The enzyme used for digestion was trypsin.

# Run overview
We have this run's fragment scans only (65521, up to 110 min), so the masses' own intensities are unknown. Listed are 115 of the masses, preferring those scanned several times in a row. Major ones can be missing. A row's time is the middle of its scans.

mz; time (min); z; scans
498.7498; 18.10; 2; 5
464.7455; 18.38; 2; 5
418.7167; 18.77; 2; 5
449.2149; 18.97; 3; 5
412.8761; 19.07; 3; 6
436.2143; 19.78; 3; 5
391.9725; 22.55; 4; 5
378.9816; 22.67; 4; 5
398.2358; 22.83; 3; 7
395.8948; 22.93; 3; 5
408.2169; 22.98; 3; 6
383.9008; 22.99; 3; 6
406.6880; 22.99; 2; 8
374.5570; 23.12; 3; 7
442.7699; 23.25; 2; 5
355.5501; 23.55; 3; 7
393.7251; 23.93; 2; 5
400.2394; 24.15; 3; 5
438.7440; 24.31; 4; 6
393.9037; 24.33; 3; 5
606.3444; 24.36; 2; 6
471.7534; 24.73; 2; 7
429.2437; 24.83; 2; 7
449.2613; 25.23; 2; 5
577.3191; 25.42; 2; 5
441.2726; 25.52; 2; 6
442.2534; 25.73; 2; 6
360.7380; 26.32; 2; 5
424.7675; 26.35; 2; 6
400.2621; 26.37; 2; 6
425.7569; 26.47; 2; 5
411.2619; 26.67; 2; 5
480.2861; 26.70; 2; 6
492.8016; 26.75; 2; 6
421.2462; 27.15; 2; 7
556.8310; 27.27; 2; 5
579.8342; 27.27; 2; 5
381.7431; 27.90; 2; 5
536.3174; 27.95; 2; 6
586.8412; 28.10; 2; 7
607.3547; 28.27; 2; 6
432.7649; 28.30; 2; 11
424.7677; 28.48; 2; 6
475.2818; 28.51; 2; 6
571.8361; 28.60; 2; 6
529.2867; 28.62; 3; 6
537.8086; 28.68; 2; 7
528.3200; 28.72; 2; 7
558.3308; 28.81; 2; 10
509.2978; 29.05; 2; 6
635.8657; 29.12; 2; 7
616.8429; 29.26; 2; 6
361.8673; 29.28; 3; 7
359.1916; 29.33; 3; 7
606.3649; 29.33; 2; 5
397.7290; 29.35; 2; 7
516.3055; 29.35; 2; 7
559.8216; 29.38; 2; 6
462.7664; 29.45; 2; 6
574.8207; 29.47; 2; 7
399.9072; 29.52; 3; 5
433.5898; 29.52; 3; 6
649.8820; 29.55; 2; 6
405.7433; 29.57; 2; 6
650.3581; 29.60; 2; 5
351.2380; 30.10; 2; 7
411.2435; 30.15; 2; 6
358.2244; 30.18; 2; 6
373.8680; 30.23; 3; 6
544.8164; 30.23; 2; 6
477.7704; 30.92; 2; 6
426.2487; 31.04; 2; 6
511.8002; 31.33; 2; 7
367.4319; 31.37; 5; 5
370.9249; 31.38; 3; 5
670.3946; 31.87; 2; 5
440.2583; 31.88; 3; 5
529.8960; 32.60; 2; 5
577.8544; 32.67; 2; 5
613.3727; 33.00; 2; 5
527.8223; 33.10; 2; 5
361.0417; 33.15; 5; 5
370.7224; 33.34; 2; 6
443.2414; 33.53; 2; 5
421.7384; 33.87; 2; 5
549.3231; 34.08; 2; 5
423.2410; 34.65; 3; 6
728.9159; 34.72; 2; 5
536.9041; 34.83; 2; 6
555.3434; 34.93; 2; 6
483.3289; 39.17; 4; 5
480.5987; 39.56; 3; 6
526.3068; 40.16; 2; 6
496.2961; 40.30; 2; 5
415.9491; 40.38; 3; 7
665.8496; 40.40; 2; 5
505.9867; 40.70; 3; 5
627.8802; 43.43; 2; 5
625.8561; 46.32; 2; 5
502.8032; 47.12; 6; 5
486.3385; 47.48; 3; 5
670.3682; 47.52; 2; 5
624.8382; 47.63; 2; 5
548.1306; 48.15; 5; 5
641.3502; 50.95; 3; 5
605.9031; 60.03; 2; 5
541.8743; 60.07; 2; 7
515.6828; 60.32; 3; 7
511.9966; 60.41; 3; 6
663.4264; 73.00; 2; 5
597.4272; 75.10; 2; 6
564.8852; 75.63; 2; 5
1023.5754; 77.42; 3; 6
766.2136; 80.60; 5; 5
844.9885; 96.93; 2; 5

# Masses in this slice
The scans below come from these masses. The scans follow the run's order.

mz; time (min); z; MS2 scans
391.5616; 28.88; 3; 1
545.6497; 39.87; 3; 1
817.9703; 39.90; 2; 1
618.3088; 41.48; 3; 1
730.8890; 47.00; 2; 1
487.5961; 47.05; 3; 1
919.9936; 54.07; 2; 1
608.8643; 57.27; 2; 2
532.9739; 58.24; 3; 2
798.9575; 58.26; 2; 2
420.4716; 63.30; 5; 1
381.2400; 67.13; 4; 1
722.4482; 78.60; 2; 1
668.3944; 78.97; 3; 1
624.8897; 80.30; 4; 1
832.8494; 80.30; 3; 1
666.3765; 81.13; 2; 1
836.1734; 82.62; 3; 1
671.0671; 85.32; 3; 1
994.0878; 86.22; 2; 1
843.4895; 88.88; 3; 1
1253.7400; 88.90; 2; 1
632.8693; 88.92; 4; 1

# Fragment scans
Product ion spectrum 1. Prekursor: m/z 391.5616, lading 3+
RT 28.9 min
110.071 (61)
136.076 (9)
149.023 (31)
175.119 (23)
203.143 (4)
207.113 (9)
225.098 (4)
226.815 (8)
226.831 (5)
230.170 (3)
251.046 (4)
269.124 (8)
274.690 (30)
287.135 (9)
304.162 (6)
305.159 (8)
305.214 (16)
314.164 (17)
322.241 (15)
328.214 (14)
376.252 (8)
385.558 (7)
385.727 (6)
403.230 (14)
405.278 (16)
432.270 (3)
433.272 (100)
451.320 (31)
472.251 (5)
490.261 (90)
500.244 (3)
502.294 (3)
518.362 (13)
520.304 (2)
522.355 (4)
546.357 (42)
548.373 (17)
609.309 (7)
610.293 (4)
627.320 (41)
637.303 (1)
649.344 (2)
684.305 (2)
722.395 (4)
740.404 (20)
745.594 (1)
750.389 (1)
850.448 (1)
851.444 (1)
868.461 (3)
Interpretation: [+304.2071]-QLHSVER 99%
Ion assignments: immonium H at 110.071; y1 at 175.119; HS internal at 225.098; y2-NH3 at 287.135; y2 at 304.162; y5-H2O 2+ at 305.159; whole tag at 305.214; y5 2+ at 314.164; precursor-H2O 3+ at 385.558; b4 2+ at 385.727; y3 at 403.230; a1 at 405.278; b1 at 433.272; y4-H2O at 472.251; y4 at 490.261; a2 at 518.362; b2 at 546.357; y5-H2O at 609.309; y5-NH3 at 610.293; y5 at 627.320; y6-H2O at 722.395; y6 at 740.404

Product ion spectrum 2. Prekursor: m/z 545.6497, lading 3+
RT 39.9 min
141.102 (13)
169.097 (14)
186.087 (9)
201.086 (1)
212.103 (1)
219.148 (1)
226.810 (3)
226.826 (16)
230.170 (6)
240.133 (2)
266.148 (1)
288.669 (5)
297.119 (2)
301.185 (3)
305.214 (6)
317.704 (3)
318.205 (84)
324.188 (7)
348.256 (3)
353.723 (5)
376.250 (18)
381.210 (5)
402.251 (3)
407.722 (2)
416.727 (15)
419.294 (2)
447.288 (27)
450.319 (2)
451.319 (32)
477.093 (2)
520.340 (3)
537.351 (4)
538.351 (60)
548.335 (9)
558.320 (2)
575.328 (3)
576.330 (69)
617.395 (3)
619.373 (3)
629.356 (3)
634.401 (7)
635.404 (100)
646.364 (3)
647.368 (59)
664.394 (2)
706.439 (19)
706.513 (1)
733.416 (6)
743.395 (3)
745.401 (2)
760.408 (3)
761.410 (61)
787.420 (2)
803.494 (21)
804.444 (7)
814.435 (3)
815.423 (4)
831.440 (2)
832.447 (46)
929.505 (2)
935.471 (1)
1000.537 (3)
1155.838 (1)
Interpretation: [+304.2071]-AAEANAPAPSK[+304.2071] 99%
Ion assignments: AP-CO internal at 141.102; AP internal at 169.097; AN internal at 186.087; AE internal at 201.086; APA internal at 240.133; PAP internal at 266.148; whole tag at 305.214; y3 2+ at 318.205; a1 at 348.256; y4 2+ at 353.723; b1 at 376.250; y5 2+ at 402.251; a2 at 419.294; b2 at 447.288; y1 at 451.319; y2-H2O at 520.340; y2 at 538.351; a3 at 548.335; b3-H2O at 558.320; b3 at 576.330; y3-H2O at 617.395; a4 at 619.373; b4-H2O at 629.356; y3 at 635.404; b4 at 647.368; y4 at 706.439; a5 at 733.416; b5-H2O at 743.395; b5 at 761.410; y5 at 803.494; b6-H2O at 814.435; b6-NH3 at 815.423; b6 at 832.447; b7 at 929.505; b8 at 1000.537

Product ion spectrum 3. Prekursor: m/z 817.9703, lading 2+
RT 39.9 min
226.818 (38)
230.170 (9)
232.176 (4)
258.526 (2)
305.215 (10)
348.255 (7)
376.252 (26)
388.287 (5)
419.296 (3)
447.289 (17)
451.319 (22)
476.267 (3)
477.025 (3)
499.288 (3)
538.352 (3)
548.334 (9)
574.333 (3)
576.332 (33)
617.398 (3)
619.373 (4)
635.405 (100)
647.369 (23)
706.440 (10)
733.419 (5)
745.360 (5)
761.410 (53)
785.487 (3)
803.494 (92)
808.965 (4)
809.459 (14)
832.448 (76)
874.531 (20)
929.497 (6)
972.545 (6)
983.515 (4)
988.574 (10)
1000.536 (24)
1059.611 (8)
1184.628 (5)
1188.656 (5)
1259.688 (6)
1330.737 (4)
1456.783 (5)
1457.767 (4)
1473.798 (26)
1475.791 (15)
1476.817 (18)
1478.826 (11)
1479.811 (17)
Same neutral mass as scan 2, in a different charge state and at about the same time. The peaks in common include scan 2's b6, b7, b8, y1, y2, y3, y4 and y5.
Interpretation: [+304.2071]-AAEANAPAPSK[+304.2071] 99%
Ion assignments: whole tag at 305.215; a1 at 348.255; b1 at 376.252; a2 at 419.296; b2 at 447.289; y1 at 451.319; y2 at 538.352; a3 at 548.334; b3 at 576.332; y3-H2O at 617.398; a4 at 619.373; y3 at 635.405; b4 at 647.369; y4 at 706.440; a5 at 733.419; b5 at 761.410; y5-H2O at 785.487; y5 at 803.494; precursor-H2O 2+ at 808.965; precursor-NH3 2+ at 809.459; b6 at 832.448; y6 at 874.531; b7 at 929.497; a8 at 972.545; b8-NH3 at 983.515; y7 at 988.574; b8 at 1000.536; y8 at 1059.611; b10 at 1184.628; y9 at 1188.656; y10 at 1259.688

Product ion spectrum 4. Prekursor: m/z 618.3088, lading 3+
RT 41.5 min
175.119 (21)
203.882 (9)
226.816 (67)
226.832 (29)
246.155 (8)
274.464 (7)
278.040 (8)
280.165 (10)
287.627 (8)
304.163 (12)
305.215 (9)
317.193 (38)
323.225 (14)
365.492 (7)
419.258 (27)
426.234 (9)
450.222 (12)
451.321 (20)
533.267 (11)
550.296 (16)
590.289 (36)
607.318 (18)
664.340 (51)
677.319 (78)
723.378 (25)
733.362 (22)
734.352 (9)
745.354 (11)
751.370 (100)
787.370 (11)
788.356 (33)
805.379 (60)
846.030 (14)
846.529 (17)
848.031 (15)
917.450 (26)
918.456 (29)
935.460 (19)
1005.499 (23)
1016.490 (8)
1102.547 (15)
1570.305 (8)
Interpretation: [+304.2071]-NMGGSPSIQSGTDAAR 99%
Ion assignments: y1 at 175.119; y2 at 246.155; whole tag at 305.215; y3 at 317.193; b1 at 419.258; PSIQ internal at 426.234; y5 at 533.267; b2 at 550.296; y6 at 590.289; b3 at 607.318; b4 at 664.340; y7 at 677.319; a5 at 723.378; b5-H2O at 733.362; b5-NH3 at 734.352; b5 at 751.370; y8-H2O at 787.370; y8-NH3 at 788.356; y8 at 805.379; b7-H2O at 917.450; y9 at 918.456; b7 at 935.460; y10 at 1005.499; y11 at 1102.547

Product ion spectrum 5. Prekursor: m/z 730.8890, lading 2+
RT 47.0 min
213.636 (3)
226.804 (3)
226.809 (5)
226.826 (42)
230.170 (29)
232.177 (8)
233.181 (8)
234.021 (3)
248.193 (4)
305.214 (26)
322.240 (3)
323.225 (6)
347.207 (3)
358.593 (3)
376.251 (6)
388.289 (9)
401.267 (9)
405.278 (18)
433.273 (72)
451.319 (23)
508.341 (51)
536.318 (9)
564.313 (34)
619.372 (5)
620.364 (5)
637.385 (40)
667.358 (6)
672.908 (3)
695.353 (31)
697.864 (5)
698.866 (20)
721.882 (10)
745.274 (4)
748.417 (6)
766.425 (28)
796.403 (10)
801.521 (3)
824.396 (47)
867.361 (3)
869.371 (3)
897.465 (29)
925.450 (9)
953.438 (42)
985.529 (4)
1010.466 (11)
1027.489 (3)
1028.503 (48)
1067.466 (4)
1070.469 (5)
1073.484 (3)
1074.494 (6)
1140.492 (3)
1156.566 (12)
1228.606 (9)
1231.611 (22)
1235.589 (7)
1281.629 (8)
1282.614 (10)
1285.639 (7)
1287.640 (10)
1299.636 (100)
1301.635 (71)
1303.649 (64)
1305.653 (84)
Interpretation: [+304.2071]-QMMEEGK[+304.2071] 99%
Ion assignments: whole tag at 305.214; a1 at 405.278; b1 at 433.273; y1 at 451.319; y2 at 508.341; a2 at 536.318; b2 at 564.313; y3-H2O at 619.372; y3 at 637.385; a3 at 667.358; b3 at 695.353; precursor-H2O 2+ at 721.882; y4-H2O at 748.417; y4 at 766.425; a4 at 796.403; b4 at 824.396; y5 at 897.465; a5 at 925.450; b5 at 953.438; b6 at 1010.466; y6 at 1028.503

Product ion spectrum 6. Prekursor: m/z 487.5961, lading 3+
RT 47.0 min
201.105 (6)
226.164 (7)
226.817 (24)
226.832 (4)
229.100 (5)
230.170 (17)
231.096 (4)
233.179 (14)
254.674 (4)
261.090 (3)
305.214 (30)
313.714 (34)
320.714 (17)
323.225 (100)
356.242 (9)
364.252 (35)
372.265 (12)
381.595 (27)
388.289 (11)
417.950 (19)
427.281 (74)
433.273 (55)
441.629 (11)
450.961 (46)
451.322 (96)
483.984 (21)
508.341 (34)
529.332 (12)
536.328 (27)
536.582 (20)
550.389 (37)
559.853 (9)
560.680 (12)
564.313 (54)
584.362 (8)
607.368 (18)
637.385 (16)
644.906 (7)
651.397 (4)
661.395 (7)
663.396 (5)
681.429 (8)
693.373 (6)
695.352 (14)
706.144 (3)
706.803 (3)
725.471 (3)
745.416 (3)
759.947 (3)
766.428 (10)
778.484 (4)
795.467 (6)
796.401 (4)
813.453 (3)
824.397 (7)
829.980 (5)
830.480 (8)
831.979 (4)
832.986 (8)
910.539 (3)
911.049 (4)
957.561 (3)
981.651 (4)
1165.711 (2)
Same neutral mass as scan 5, at another charge and at about the same time. Recurring here: scan 5's b1, b2, b3, b4, y1, y2, y3 and y4.
Interpretation: [+304.2071]-QMMEEGK[+304.2071] 99%
Ion assignments: y1 2+ at 226.164; y2 2+ at 254.674; whole tag at 305.214; b1 at 433.273; y1 at 451.322; y2 at 508.341; b2 at 564.313; y3 at 637.385; b3 at 695.352; y4 at 766.428; a4 at 796.401; b4 at 824.397

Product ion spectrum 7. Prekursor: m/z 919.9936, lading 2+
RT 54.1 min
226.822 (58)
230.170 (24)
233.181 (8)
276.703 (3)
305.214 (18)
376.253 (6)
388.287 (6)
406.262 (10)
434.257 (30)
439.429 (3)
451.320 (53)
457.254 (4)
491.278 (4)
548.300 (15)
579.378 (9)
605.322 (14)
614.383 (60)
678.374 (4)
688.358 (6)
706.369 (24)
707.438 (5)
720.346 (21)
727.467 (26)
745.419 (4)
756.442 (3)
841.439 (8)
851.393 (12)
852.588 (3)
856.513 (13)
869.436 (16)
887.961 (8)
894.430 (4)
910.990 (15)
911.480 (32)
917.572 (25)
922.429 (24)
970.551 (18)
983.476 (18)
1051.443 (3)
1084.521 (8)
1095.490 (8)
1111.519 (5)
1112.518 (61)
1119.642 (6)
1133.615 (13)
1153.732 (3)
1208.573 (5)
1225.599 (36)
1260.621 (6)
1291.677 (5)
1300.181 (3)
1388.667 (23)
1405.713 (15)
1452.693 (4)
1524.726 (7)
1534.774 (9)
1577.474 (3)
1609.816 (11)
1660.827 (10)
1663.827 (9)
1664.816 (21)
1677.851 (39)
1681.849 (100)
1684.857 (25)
Interpretation: [+304.2071]-ENGTYNEIYK[+304.2071] 99%
Ion assignments: whole tag at 305.214; a1 at 406.262; b1 at 434.257; y1 at 451.320; b2 at 548.300; b3 at 605.322; y2 at 614.383; a4 at 678.374; b4-H2O at 688.358; b4 at 706.369; y3 at 727.467; a5 at 841.439; y4 at 856.513; b5 at 869.436; precursor-H2O 2+ at 910.990; precursor-NH3 2+ at 911.480; y5 at 970.551; b6 at 983.476; a7 at 1084.521; b7-NH3 at 1095.490; b7 at 1112.518; y6 at 1133.615; b8-NH3 at 1208.573; b8 at 1225.599; y8 at 1291.677; b9 at 1388.667

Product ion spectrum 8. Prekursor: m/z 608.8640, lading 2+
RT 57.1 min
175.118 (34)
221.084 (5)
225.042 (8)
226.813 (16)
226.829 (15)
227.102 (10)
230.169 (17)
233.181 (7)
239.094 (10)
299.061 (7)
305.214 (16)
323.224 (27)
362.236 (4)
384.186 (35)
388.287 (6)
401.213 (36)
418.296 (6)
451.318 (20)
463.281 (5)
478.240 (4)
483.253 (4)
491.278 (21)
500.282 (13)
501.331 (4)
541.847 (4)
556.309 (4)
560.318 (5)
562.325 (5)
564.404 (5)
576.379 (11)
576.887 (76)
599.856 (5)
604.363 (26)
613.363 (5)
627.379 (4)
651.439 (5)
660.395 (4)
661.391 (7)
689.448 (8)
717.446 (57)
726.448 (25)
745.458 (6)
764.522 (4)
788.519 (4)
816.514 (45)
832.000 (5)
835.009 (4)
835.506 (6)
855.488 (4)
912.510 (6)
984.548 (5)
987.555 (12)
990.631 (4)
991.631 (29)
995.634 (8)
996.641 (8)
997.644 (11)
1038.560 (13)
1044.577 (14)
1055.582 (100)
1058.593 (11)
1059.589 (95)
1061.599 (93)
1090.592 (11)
Interpretation: [+304.2071]-GELLVPER 99%
Ion assignments: y1 at 175.118; whole tag at 305.214; b1 at 362.236; y3-NH3 at 384.186; y3 at 401.213; a2 at 463.281; y4-NH3 at 483.253; b2 at 491.278; y4 at 500.282; precursor-H2O 2+ at 599.856; b3 at 604.363; y5 at 613.363; a4 at 689.448; b4 at 717.446; y6 at 726.448; a5 at 788.519; b5 at 816.514; y7 at 855.488

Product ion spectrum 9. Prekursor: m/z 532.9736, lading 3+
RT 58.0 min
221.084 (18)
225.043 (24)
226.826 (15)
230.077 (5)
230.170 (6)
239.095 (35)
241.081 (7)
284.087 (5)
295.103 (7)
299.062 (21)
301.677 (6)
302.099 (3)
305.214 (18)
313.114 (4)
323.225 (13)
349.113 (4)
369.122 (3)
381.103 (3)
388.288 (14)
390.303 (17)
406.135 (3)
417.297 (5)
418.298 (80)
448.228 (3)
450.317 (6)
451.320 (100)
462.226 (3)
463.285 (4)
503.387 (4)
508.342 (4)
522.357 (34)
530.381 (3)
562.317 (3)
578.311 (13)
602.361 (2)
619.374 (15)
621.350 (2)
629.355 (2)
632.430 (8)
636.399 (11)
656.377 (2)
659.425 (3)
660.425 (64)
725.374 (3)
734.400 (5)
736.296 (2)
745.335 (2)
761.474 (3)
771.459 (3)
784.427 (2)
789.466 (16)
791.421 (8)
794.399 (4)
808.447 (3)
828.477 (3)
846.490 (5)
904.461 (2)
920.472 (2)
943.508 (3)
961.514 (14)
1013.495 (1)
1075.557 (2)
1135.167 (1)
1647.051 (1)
Interpretation: [+304.2071]-LLEEGDNAK[+304.2071] 50%; or [+304.2071]-LIEEGDNAK[+304.2071] 50%
Ion assignments, taking the likeliest candidate: DN internal at 230.077; EGD-H2O internal at 284.087; EGD internal at 302.099; whole tag at 305.214; a1 at 390.303; b1 at 418.298; y1 at 451.320; a2 at 503.387; y2 at 522.357; y3-NH3 at 619.374; a3 at 632.430; y3 at 636.399; b3 at 660.425; y4-NH3 at 734.400; a4 at 761.474; b4-H2O at 771.459; b4 at 789.466; y5-NH3 at 791.421; y5 at 808.447; b5-H2O at 828.477; b5 at 846.490; y6-NH3 at 920.472; b6-H2O at 943.508; b6 at 961.514; b7 at 1075.557

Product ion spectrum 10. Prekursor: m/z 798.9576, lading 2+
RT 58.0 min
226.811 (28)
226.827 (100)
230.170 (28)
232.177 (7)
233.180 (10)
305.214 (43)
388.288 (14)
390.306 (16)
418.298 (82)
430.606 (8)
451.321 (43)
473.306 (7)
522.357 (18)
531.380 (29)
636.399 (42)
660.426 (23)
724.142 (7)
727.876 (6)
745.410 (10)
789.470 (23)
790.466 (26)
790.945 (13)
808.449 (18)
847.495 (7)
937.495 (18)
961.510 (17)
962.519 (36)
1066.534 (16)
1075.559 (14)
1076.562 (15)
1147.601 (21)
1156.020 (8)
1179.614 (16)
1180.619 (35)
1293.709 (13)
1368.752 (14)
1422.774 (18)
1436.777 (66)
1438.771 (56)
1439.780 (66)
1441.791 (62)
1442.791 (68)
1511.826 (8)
Interpretation: [+304.2071]-LLEEGDNAK[+304.2071] 50%; or [+304.2071]-LIEEGDNAK[+304.2071] 50%
Ion assignments, taking the likeliest candidate: whole tag at 305.214; a1 at 390.306; b1 at 418.298; y1 at 451.321; y2 at 522.357; b2 at 531.380; y3 at 636.399; b3 at 660.426; b4 at 789.470; y5 at 808.449; y6 at 937.495; b6 at 961.510; y7 at 1066.534; b7 at 1075.559; b7 isotope at 1076.562; y8 at 1179.614

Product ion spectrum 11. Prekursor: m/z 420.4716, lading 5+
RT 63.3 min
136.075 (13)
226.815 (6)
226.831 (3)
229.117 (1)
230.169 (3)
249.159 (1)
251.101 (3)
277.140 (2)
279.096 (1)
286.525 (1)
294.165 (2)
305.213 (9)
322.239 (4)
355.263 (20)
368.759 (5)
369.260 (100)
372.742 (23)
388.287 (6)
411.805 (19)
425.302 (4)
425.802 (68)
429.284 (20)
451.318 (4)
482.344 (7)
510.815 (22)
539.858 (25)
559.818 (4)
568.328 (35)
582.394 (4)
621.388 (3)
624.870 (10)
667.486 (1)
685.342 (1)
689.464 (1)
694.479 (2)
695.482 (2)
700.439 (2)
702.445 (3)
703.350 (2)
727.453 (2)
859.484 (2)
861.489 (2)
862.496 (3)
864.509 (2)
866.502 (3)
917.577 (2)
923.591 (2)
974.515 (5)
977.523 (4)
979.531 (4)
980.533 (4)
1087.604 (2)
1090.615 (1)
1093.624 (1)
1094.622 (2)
Interpretation: [+304.2071]-K[+304.2071]LLDYLHRK[+304.2071] 99%
Ion assignments: immonium Y at 136.075; LD internal at 229.117; DY-CO internal at 251.101; DY internal at 279.096; y4 3+ at 286.525; HR internal at 294.165; whole tag at 305.213; b1 2+ at 369.260; y3 2+ at 372.742; b2 2+ at 425.802; y4 2+ at 429.284; y1 at 451.318; b3 2+ at 482.344; y5 2+ at 510.815; b4 2+ at 539.858; y6-NH3 2+ at 559.818; y6 2+ at 568.328; b5 2+ at 621.388; y7 2+ at 624.870; y3-NH3 at 727.453

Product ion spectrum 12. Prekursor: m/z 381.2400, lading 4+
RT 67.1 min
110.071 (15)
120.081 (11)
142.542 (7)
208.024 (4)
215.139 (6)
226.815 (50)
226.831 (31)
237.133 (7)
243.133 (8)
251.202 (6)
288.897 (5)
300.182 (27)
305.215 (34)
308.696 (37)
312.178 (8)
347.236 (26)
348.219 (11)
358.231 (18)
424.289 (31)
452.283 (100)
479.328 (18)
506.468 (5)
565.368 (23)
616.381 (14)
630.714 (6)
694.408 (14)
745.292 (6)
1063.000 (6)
Interpretation: unidentified

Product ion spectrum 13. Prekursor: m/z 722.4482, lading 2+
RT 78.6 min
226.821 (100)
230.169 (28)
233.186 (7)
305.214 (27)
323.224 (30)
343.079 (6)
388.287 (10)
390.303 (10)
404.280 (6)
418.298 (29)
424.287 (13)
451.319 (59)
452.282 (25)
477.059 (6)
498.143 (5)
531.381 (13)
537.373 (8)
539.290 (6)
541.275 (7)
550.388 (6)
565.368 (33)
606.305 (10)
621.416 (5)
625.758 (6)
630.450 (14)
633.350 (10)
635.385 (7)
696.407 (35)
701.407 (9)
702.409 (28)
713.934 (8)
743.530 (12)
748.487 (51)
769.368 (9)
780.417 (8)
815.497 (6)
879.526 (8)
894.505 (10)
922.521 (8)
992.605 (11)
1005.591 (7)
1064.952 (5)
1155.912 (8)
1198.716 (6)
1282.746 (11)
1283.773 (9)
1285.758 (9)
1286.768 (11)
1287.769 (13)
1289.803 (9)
Interpretation: [+304.2071]-FIMPTVK[+304.2071] 95%
Ion assignments: whole tag at 305.214; a1 at 424.287; y1 at 451.319; b1 at 452.282; a2 at 537.373; y2 at 550.388; b2 at 565.368; b3 at 696.407; precursor-NH3 2+ at 713.934; y4 at 748.487; y5 at 879.526; b5 at 894.505; y6 at 992.605

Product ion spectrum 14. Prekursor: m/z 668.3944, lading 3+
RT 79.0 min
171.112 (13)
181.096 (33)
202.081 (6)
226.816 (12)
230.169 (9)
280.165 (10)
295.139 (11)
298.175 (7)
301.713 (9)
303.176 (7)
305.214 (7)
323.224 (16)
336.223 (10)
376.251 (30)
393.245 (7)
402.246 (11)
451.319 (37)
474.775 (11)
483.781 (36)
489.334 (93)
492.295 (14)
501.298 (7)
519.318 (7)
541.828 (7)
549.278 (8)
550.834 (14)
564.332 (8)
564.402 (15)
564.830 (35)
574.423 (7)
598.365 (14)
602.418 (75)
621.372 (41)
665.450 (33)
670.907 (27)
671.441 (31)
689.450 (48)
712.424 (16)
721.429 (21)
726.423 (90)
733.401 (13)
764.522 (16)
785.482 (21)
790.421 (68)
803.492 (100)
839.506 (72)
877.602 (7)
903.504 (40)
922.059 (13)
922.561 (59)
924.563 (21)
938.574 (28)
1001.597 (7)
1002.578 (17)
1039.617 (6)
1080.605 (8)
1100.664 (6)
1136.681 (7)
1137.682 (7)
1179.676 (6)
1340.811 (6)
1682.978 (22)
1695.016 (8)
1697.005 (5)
Interpretation: [+304.2071]-ALISNPTVIGAIM[+15.9949]VQR 99%
Ion assignments: IG internal at 171.112; SN internal at 202.081; PTV-H2O internal at 280.165; PTV internal at 298.175; y2 at 303.176; whole tag at 305.214; b1 at 376.251; y3 at 402.246; b2 at 489.334; y4 at 549.278; a3 at 574.423; y5-CH4SO at 598.365; b3 at 602.418; b4-H2O at 671.441; b4 at 689.450; y7-CH4SO at 726.423; y6 at 733.401; b5-H2O at 785.482; y7 at 790.421; b5 at 803.492; y8-CH4SO at 839.506; y8 at 903.504; y9-CH4SO at 938.574; b7 at 1001.597; y9 at 1002.578; y10-CH4SO at 1039.617; b8 at 1100.664; y11-CH4SO at 1136.681; y11-CH4SO isotope at 1137.682; b14-H2O at 1682.978

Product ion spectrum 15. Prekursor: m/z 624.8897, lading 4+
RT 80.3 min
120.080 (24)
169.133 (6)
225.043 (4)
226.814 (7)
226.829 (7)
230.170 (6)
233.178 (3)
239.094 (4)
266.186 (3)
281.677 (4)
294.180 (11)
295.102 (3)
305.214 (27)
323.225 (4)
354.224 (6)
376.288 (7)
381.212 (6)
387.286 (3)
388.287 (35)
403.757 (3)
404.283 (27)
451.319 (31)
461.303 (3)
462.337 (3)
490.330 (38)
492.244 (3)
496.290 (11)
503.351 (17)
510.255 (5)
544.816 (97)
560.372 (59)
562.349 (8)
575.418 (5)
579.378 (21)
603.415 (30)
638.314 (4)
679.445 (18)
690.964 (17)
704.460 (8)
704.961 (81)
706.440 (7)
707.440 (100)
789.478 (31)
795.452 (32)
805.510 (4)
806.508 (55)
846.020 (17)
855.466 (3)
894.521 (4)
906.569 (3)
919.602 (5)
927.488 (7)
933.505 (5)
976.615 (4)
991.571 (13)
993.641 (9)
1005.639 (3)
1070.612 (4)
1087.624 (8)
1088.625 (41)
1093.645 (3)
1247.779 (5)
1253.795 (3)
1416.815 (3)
Interpretation: [+304.2071]-VVGFVLGK[+304.2071]PPVSEQK[+304.2071] 99%
Ion assignments: immonium F at 120.080; y2-NH3 2+ at 281.677; PPV internal at 294.180; whole tag at 305.214; a1 at 376.288; PPVS internal at 381.212; b1 at 404.283; y1 at 451.319; GK[+304.2071]-CO internal at 462.337; GK[+304.2071] internal at 490.330; y6 2+ at 496.290; b2 at 503.351; PPVSE internal at 510.255; y7 2+ at 544.816; b3 at 560.372; y2-NH3 at 562.349; y2 at 579.378; LGK[+304.2071] internal at 603.415; PPVSEQ internal at 638.314; a4 at 679.445; b8 2+ at 704.961; b4 at 707.440; y9 2+ at 789.478; y4 at 795.452; b5 at 806.508; y10 2+ at 846.020; y5 at 894.521; b7 at 976.615; y6 at 991.571; y7-H2O at 1070.612; y7 at 1088.625

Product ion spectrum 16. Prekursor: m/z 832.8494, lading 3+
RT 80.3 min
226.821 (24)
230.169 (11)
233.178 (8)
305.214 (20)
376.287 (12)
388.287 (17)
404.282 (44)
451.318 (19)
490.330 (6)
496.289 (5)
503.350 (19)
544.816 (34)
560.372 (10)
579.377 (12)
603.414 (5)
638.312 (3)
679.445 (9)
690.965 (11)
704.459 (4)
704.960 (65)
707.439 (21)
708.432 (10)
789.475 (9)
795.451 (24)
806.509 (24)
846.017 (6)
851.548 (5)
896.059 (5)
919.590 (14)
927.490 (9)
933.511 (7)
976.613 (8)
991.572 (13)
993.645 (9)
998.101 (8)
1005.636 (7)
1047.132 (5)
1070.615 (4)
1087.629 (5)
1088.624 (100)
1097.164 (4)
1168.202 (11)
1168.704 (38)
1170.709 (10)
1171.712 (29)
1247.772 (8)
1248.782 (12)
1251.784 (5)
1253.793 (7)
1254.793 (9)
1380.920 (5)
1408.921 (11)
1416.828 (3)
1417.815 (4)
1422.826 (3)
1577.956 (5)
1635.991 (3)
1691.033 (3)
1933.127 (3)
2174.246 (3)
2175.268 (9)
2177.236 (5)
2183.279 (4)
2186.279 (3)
Same neutral mass as scan 15, at another charge and at about the same time. Recurring here: that scan's y2, y4, y6, y6 2+, y7, y7 2+, y9 2+ and y10 2+.
Interpretation: [+304.2071]-VVGFVLGK[+304.2071]PPVSEQK[+304.2071] 99%
Ion assignments: whole tag at 305.214; a1 at 376.287; b1 at 404.282; y1 at 451.318; GK[+304.2071] internal at 490.330; y6 2+ at 496.289; b2 at 503.350; y7 2+ at 544.816; b3 at 560.372; y2 at 579.377; LGK[+304.2071] internal at 603.414; PPVSEQ internal at 638.312; a4 at 679.445; b8 2+ at 704.960; b4 at 707.439; y9 2+ at 789.475; y4 at 795.451; b5 at 806.509; y10 2+ at 846.017; b11 2+ at 851.548; b6 at 919.590; b7 at 976.613; y6 at 991.572; y14 2+ at 1047.132; y7-H2O at 1070.615; y7 at 1088.624; a8 at 1380.920; b8 at 1408.921; y9 at 1577.956; y10 at 1691.033

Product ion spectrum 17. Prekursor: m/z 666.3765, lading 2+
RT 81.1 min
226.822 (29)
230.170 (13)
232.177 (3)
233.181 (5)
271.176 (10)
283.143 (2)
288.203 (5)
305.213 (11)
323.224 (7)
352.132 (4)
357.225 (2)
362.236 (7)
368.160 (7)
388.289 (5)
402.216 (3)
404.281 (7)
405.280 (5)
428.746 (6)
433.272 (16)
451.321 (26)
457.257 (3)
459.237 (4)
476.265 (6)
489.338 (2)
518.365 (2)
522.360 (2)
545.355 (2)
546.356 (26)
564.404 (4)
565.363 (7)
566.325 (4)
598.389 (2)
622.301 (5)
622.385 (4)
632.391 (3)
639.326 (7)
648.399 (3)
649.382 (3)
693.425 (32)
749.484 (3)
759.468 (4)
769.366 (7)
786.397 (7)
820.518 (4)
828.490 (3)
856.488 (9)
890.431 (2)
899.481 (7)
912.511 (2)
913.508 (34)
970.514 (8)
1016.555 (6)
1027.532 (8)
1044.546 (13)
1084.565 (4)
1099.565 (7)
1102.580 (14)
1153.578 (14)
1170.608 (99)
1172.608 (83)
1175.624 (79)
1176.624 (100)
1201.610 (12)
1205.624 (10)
Interpretation: [+304.2071]-GAIFYGMLR 99%
Ion assignments: y2-NH3 at 271.176; y2 at 288.203; whole tag at 305.213; YGM internal at 352.132; b1 at 362.236; FYG internal at 368.160; y3-NH3 at 402.216; a2 at 405.280; b2 at 433.272; y4-NH3 at 459.237; y4 at 476.265; a3 at 518.365; b3 at 546.356; y5-NH3 at 622.301; y5 at 639.326; b4 at 693.425; y6-NH3 at 769.366; y6 at 786.397; a5 at 828.490; b5 at 856.488; y7 at 899.481; b6 at 913.508; y8 at 970.514; a7 at 1016.555; b7 at 1044.546

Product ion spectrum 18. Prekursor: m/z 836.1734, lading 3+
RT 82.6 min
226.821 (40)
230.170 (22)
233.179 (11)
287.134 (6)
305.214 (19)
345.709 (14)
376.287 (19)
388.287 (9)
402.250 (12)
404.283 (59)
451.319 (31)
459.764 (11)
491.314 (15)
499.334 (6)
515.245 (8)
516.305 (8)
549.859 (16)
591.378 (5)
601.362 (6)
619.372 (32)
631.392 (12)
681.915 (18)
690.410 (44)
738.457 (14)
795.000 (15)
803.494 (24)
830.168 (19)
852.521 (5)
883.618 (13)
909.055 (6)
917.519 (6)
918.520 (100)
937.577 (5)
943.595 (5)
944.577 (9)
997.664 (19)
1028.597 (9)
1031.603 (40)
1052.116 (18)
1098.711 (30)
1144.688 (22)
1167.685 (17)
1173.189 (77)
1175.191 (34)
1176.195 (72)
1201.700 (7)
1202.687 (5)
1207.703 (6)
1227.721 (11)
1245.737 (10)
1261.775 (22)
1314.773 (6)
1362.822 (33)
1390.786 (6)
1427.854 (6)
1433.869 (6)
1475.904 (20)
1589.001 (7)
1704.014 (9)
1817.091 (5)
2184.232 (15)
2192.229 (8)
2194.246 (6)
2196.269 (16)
Interpretation: [+304.2071]-VSQALDILTYTNK[+304.2071]K[+304.2071] 99%
Ion assignments: SQA internal at 287.134; whole tag at 305.214; a1 at 376.287; b1 at 404.283; y1 at 451.319; b2 at 491.314; y3 2+ at 499.334; y4 2+ at 549.859; a3 at 591.378; b3-H2O at 601.362; b3 at 619.372; y5 2+ at 631.392; y6 2+ at 681.915; b4 at 690.410; y7 2+ at 738.457; y8 2+ at 795.000; b5 at 803.494; precursor-H2O 3+ at 830.168; y2 at 883.618; y10 2+ at 909.055; b6 at 918.520; y11 2+ at 944.577; y3 at 997.664; b13 2+ at 1028.597; b7 at 1031.603; y13 2+ at 1052.116; y4 at 1098.711; b8 at 1144.688; b9-H2O at 1227.721; b9 at 1245.737; y5 at 1261.775; y6 at 1362.822; b10-H2O at 1390.786; y7 at 1475.904; y8 at 1589.001; y9 at 1704.014; y10 at 1817.091

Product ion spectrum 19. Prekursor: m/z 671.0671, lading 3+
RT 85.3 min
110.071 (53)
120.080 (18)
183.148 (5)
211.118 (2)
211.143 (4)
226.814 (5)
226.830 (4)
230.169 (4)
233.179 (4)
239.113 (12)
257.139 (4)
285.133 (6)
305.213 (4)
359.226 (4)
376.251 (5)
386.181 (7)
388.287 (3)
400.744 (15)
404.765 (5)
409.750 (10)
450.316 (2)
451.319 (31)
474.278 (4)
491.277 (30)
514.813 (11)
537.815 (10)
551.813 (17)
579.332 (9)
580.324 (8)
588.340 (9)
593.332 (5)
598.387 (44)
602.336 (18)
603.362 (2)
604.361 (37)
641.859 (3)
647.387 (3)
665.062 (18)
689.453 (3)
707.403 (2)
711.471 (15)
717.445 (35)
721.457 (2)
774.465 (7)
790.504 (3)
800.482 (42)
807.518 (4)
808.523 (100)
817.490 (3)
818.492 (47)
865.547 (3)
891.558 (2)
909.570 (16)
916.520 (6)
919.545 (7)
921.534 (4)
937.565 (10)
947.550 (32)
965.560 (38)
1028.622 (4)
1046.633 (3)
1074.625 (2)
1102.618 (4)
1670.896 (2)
Interpretation: [+304.2071]-ADILTFHTPLFK[+304.2071] 99%
Ion assignments: immonium H at 110.071; immonium F at 120.080; PL-CO internal at 183.148; HT-CO internal at 211.118; PL internal at 211.143; HT internal at 239.113; FH-CO internal at 257.139; FH internal at 285.133; whole tag at 305.213; b1 at 376.251; TFH internal at 386.181; y4 2+ at 404.765; y1 at 451.319; b2 at 491.277; y6-H2O 2+ at 514.813; b7 2+ at 551.813; b8-H2O 2+ at 593.332; y2 at 598.387; b8 2+ at 602.336; b3 at 604.361; b9-H2O 2+ at 641.859; precursor-H2O 3+ at 665.062; a4 at 689.453; b10 2+ at 707.403; y3 at 711.471; b4 at 717.445; b5-H2O at 800.482; y4 at 808.523; b5 at 818.492; y5-H2O at 891.558; y5 at 909.570; a6 at 937.565; b6-H2O at 947.550; b6 at 965.560; y6-H2O at 1028.622; y6 at 1046.633; a7 at 1074.625; b7 at 1102.618

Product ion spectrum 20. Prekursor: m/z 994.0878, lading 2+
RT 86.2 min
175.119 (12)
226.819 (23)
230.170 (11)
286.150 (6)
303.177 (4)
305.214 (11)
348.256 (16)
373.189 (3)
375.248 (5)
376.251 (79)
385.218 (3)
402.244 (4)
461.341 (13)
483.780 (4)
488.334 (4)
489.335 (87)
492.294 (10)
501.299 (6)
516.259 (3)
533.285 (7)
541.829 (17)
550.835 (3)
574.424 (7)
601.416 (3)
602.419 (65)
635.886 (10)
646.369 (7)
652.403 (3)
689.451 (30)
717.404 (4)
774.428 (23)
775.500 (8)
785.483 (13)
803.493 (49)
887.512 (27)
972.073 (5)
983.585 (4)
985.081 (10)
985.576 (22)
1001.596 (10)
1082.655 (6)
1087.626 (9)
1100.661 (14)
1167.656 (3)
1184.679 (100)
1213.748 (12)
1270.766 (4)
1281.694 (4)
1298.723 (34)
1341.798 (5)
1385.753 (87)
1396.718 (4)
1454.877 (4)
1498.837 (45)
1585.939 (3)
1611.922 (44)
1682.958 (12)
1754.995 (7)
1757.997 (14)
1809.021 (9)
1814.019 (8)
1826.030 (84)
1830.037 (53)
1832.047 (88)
Relative to scan 14, the neutral mass is about 16.00 Da lighter. Shared peaks include scan 14's b2, b3, b4, b5, b7, b8, y2 and y3. Shifted by that mass: that scan's y4 to 533.285, y6 to 717.404, y7 to 774.428, y8 to 887.512.
Interpretation: [+304.2071]-ALISNPTVIGAIMVQR 99%
Ion assignments: y1 at 175.119; y2-NH3 at 286.150; y2 at 303.177; whole tag at 305.214; a1 at 348.256; GAIM internal at 373.189; b1 at 376.251; y3-NH3 at 385.218; y3 at 402.244; a2 at 461.341; b2 at 489.335; y4-NH3 at 516.259; y4 at 533.285; a3 at 574.424; b3 at 602.419; y5 at 646.369; b4 at 689.451; y6 at 717.404; y7 at 774.428; a5 at 775.500; b5-H2O at 785.483; b5 at 803.493; y8 at 887.512; b7-H2O at 983.585; precursor-H2O 2+ at 985.081; precursor-NH3 2+ at 985.576; b7 at 1001.596; b8-H2O at 1082.655; y10 at 1087.626; b8 at 1100.661; y11-NH3 at 1167.656; y11 at 1184.679; b9 at 1213.748; b10 at 1270.766; y12-NH3 at 1281.694; y12 at 1298.723; b11 at 1341.798; y13 at 1385.753; b12 at 1454.877; y14 at 1498.837; b13 at 1585.939; y15 at 1611.922

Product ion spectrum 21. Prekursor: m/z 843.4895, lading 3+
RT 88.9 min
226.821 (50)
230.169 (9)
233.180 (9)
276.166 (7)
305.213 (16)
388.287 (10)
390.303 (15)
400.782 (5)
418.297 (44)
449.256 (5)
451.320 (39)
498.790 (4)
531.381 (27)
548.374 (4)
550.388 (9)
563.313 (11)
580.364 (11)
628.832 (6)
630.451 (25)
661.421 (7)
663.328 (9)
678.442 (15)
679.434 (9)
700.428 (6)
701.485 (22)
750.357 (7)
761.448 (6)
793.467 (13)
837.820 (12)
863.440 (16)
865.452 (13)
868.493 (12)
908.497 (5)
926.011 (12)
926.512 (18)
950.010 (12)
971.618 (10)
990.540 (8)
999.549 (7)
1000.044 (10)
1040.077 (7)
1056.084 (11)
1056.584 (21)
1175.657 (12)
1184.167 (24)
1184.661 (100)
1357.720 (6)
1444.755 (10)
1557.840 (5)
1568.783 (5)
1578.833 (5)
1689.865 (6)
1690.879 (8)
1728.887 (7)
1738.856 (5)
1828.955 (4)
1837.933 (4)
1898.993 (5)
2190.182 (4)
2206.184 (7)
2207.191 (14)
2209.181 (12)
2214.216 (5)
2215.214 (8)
Interpretation: [+304.2071]-ILVAVGNISGIASVDDQVK[+304.2071] + a sodium ion in place of a proton (+21.982 Da) (site open) 90%
Ion assignments: whole tag at 305.213; a1 at 390.303; b1 at 418.297; y1 at 451.320; b2 at 531.381; y2 at 550.388; b3 at 630.451; y3-NH3 at 661.421; y3 at 678.442; b4 at 701.485; y4 at 793.467; precursor-NH3 3+ at 837.820; y16 2+ at 950.010; b7 at 971.618; y17-H2O 2+ at 990.540; y17 2+ at 999.549; y17 2+ isotope at 1000.044; y18 2+ at 1056.084; y18 2+ isotope at 1056.584; y10 at 1357.720; y11 at 1444.755; y12 at 1557.840; y14 at 1728.887; y16 at 1898.993

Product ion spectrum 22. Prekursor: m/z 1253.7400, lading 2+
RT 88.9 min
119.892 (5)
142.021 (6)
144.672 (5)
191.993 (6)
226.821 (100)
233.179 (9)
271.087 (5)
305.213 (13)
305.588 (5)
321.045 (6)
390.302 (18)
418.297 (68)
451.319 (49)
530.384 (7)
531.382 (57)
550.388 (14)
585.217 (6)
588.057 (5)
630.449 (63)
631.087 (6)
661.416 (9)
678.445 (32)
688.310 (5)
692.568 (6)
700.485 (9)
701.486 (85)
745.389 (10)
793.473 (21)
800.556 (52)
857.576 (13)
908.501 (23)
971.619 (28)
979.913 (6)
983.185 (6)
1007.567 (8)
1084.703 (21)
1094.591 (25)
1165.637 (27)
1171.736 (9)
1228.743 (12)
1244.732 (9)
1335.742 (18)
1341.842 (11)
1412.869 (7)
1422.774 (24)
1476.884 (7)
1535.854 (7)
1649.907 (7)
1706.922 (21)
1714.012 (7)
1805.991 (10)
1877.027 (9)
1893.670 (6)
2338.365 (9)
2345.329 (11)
Compared with scan 21, the neutral mass is about 21.98 Da lighter. Recurring here: that scan's b2, b3, b4, b7, y1, y2, y3 and y4. Moved by the same mass: that scan's y10 to 1335.742, y11 to 1422.774, y12 to 1535.854, y14 to 1706.922, y16 to 1877.027.
Interpretation: [+304.2071]-ILVAVGNISGIASVDDQVK[+304.2071] 99%
Ion assignments: whole tag at 305.213; a1 at 390.302; b1 at 418.297; y1 at 451.319; b2 at 531.382; y2 at 550.388; b3 at 630.449; y3-NH3 at 661.416; y3 at 678.445; b4 at 701.486; y4 at 793.473; b5 at 800.556; b6 at 857.576; y5 at 908.501; b7 at 971.619; y6 at 1007.567; b8 at 1084.703; y7 at 1094.591; y8 at 1165.637; b9 at 1171.736; precursor-H2O 2+ at 1244.732; y10 at 1335.742; b11 at 1341.842; b12 at 1412.869; y11 at 1422.774; y12 at 1535.854; y13 at 1649.907; y14 at 1706.922; b15 at 1714.012; y15 at 1805.991; y16 at 1877.027

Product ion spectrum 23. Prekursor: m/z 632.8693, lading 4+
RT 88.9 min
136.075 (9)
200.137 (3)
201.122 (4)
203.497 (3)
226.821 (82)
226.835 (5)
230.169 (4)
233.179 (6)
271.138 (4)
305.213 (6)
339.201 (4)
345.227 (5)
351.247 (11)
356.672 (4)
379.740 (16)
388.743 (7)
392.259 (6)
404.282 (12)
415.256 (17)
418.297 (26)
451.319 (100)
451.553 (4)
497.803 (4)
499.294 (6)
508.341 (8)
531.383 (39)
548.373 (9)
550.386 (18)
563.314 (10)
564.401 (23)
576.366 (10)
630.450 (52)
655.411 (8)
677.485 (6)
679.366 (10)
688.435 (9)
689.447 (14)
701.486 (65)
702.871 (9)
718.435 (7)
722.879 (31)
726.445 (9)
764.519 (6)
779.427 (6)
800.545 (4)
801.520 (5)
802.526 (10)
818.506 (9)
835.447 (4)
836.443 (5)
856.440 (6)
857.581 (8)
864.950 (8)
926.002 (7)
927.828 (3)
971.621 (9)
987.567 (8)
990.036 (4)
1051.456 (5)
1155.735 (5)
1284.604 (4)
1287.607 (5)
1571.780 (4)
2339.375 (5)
The same neutral mass as scan 21, in a different charge state and at about the same time. The peaks in common include scan 21's b1, b2, b3, b4, b7, y1 and y2.
Interpretation: [+304.2071]-ILVAVGNISGIASVDDQVK[+304.2071] and a sodium ion in place of a proton (+21.982 Da), position not fixed by the fragments 90%
Ion assignments: IS internal at 201.122; VGN internal at 271.138; whole tag at 305.213; b1 at 418.297; y1 at 451.319; b2 at 531.383; y2 at 550.386; b3 at 630.450; y10 2+ at 679.366; b4 at 701.486; y11 2+ at 722.879; y12 2+ at 779.427; b5 at 800.545; y13 2+ at 836.443; y14-NH3 2+ at 856.440; b6 at 857.581; y14 2+ at 864.950; b7 at 971.621

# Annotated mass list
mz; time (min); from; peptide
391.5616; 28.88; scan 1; [+304.2071]-QLHSVER
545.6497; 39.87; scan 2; [+304.2071]-AAEANAPAPSK[+304.2071]
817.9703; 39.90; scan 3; [+304.2071]-AAEANAPAPSK[+304.2071]
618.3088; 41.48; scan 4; [+304.2071]-NMGGSPSIQSGTDAAR
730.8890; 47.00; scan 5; [+304.2071]-QMMEEGK[+304.2071]
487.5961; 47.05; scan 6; [+304.2071]-QMMEEGK[+304.2071]
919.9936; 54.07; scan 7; [+304.2071]-ENGTYNEIYK[+304.2071]
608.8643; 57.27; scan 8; [+304.2071]-GELLVPER
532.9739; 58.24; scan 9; [+304.2071]-LLEEGDNAK[+304.2071] (I or L uncertain)
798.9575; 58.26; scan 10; [+304.2071]-LLEEGDNAK[+304.2071] (I or L uncertain)
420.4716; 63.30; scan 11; [+304.2071]-K[+304.2071]LLDYLHRK[+304.2071]
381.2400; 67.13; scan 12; unknown
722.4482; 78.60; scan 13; [+304.2071]-FIMPTVK[+304.2071]
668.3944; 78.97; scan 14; [+304.2071]-ALISNPTVIGAIM[+15.9949]VQR
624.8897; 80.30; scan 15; [+304.2071]-VVGFVLGK[+304.2071]PPVSEQK[+304.2071]
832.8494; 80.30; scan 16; [+304.2071]-VVGFVLGK[+304.2071]PPVSEQK[+304.2071]
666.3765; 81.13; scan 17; [+304.2071]-GAIFYGMLR
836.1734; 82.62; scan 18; [+304.2071]-VSQALDILTYTNK[+304.2071]K[+304.2071]
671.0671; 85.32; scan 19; [+304.2071]-ADILTFHTPLFK[+304.2071]
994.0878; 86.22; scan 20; [+304.2071]-ALISNPTVIGAIMVQR
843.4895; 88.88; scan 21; [+304.2071]-ILVAVGNISGIASVDDQVK[+304.2071], carrying a sodium ion in place of a proton (+21.982 Da) at an undetermined site
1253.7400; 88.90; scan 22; [+304.2071]-ILVAVGNISGIASVDDQVK[+304.2071]
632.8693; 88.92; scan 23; [+304.2071]-ILVAVGNISGIASVDDQVK[+304.2071] with a sodium ion in place of a proton (+21.982 Da); the site is not settled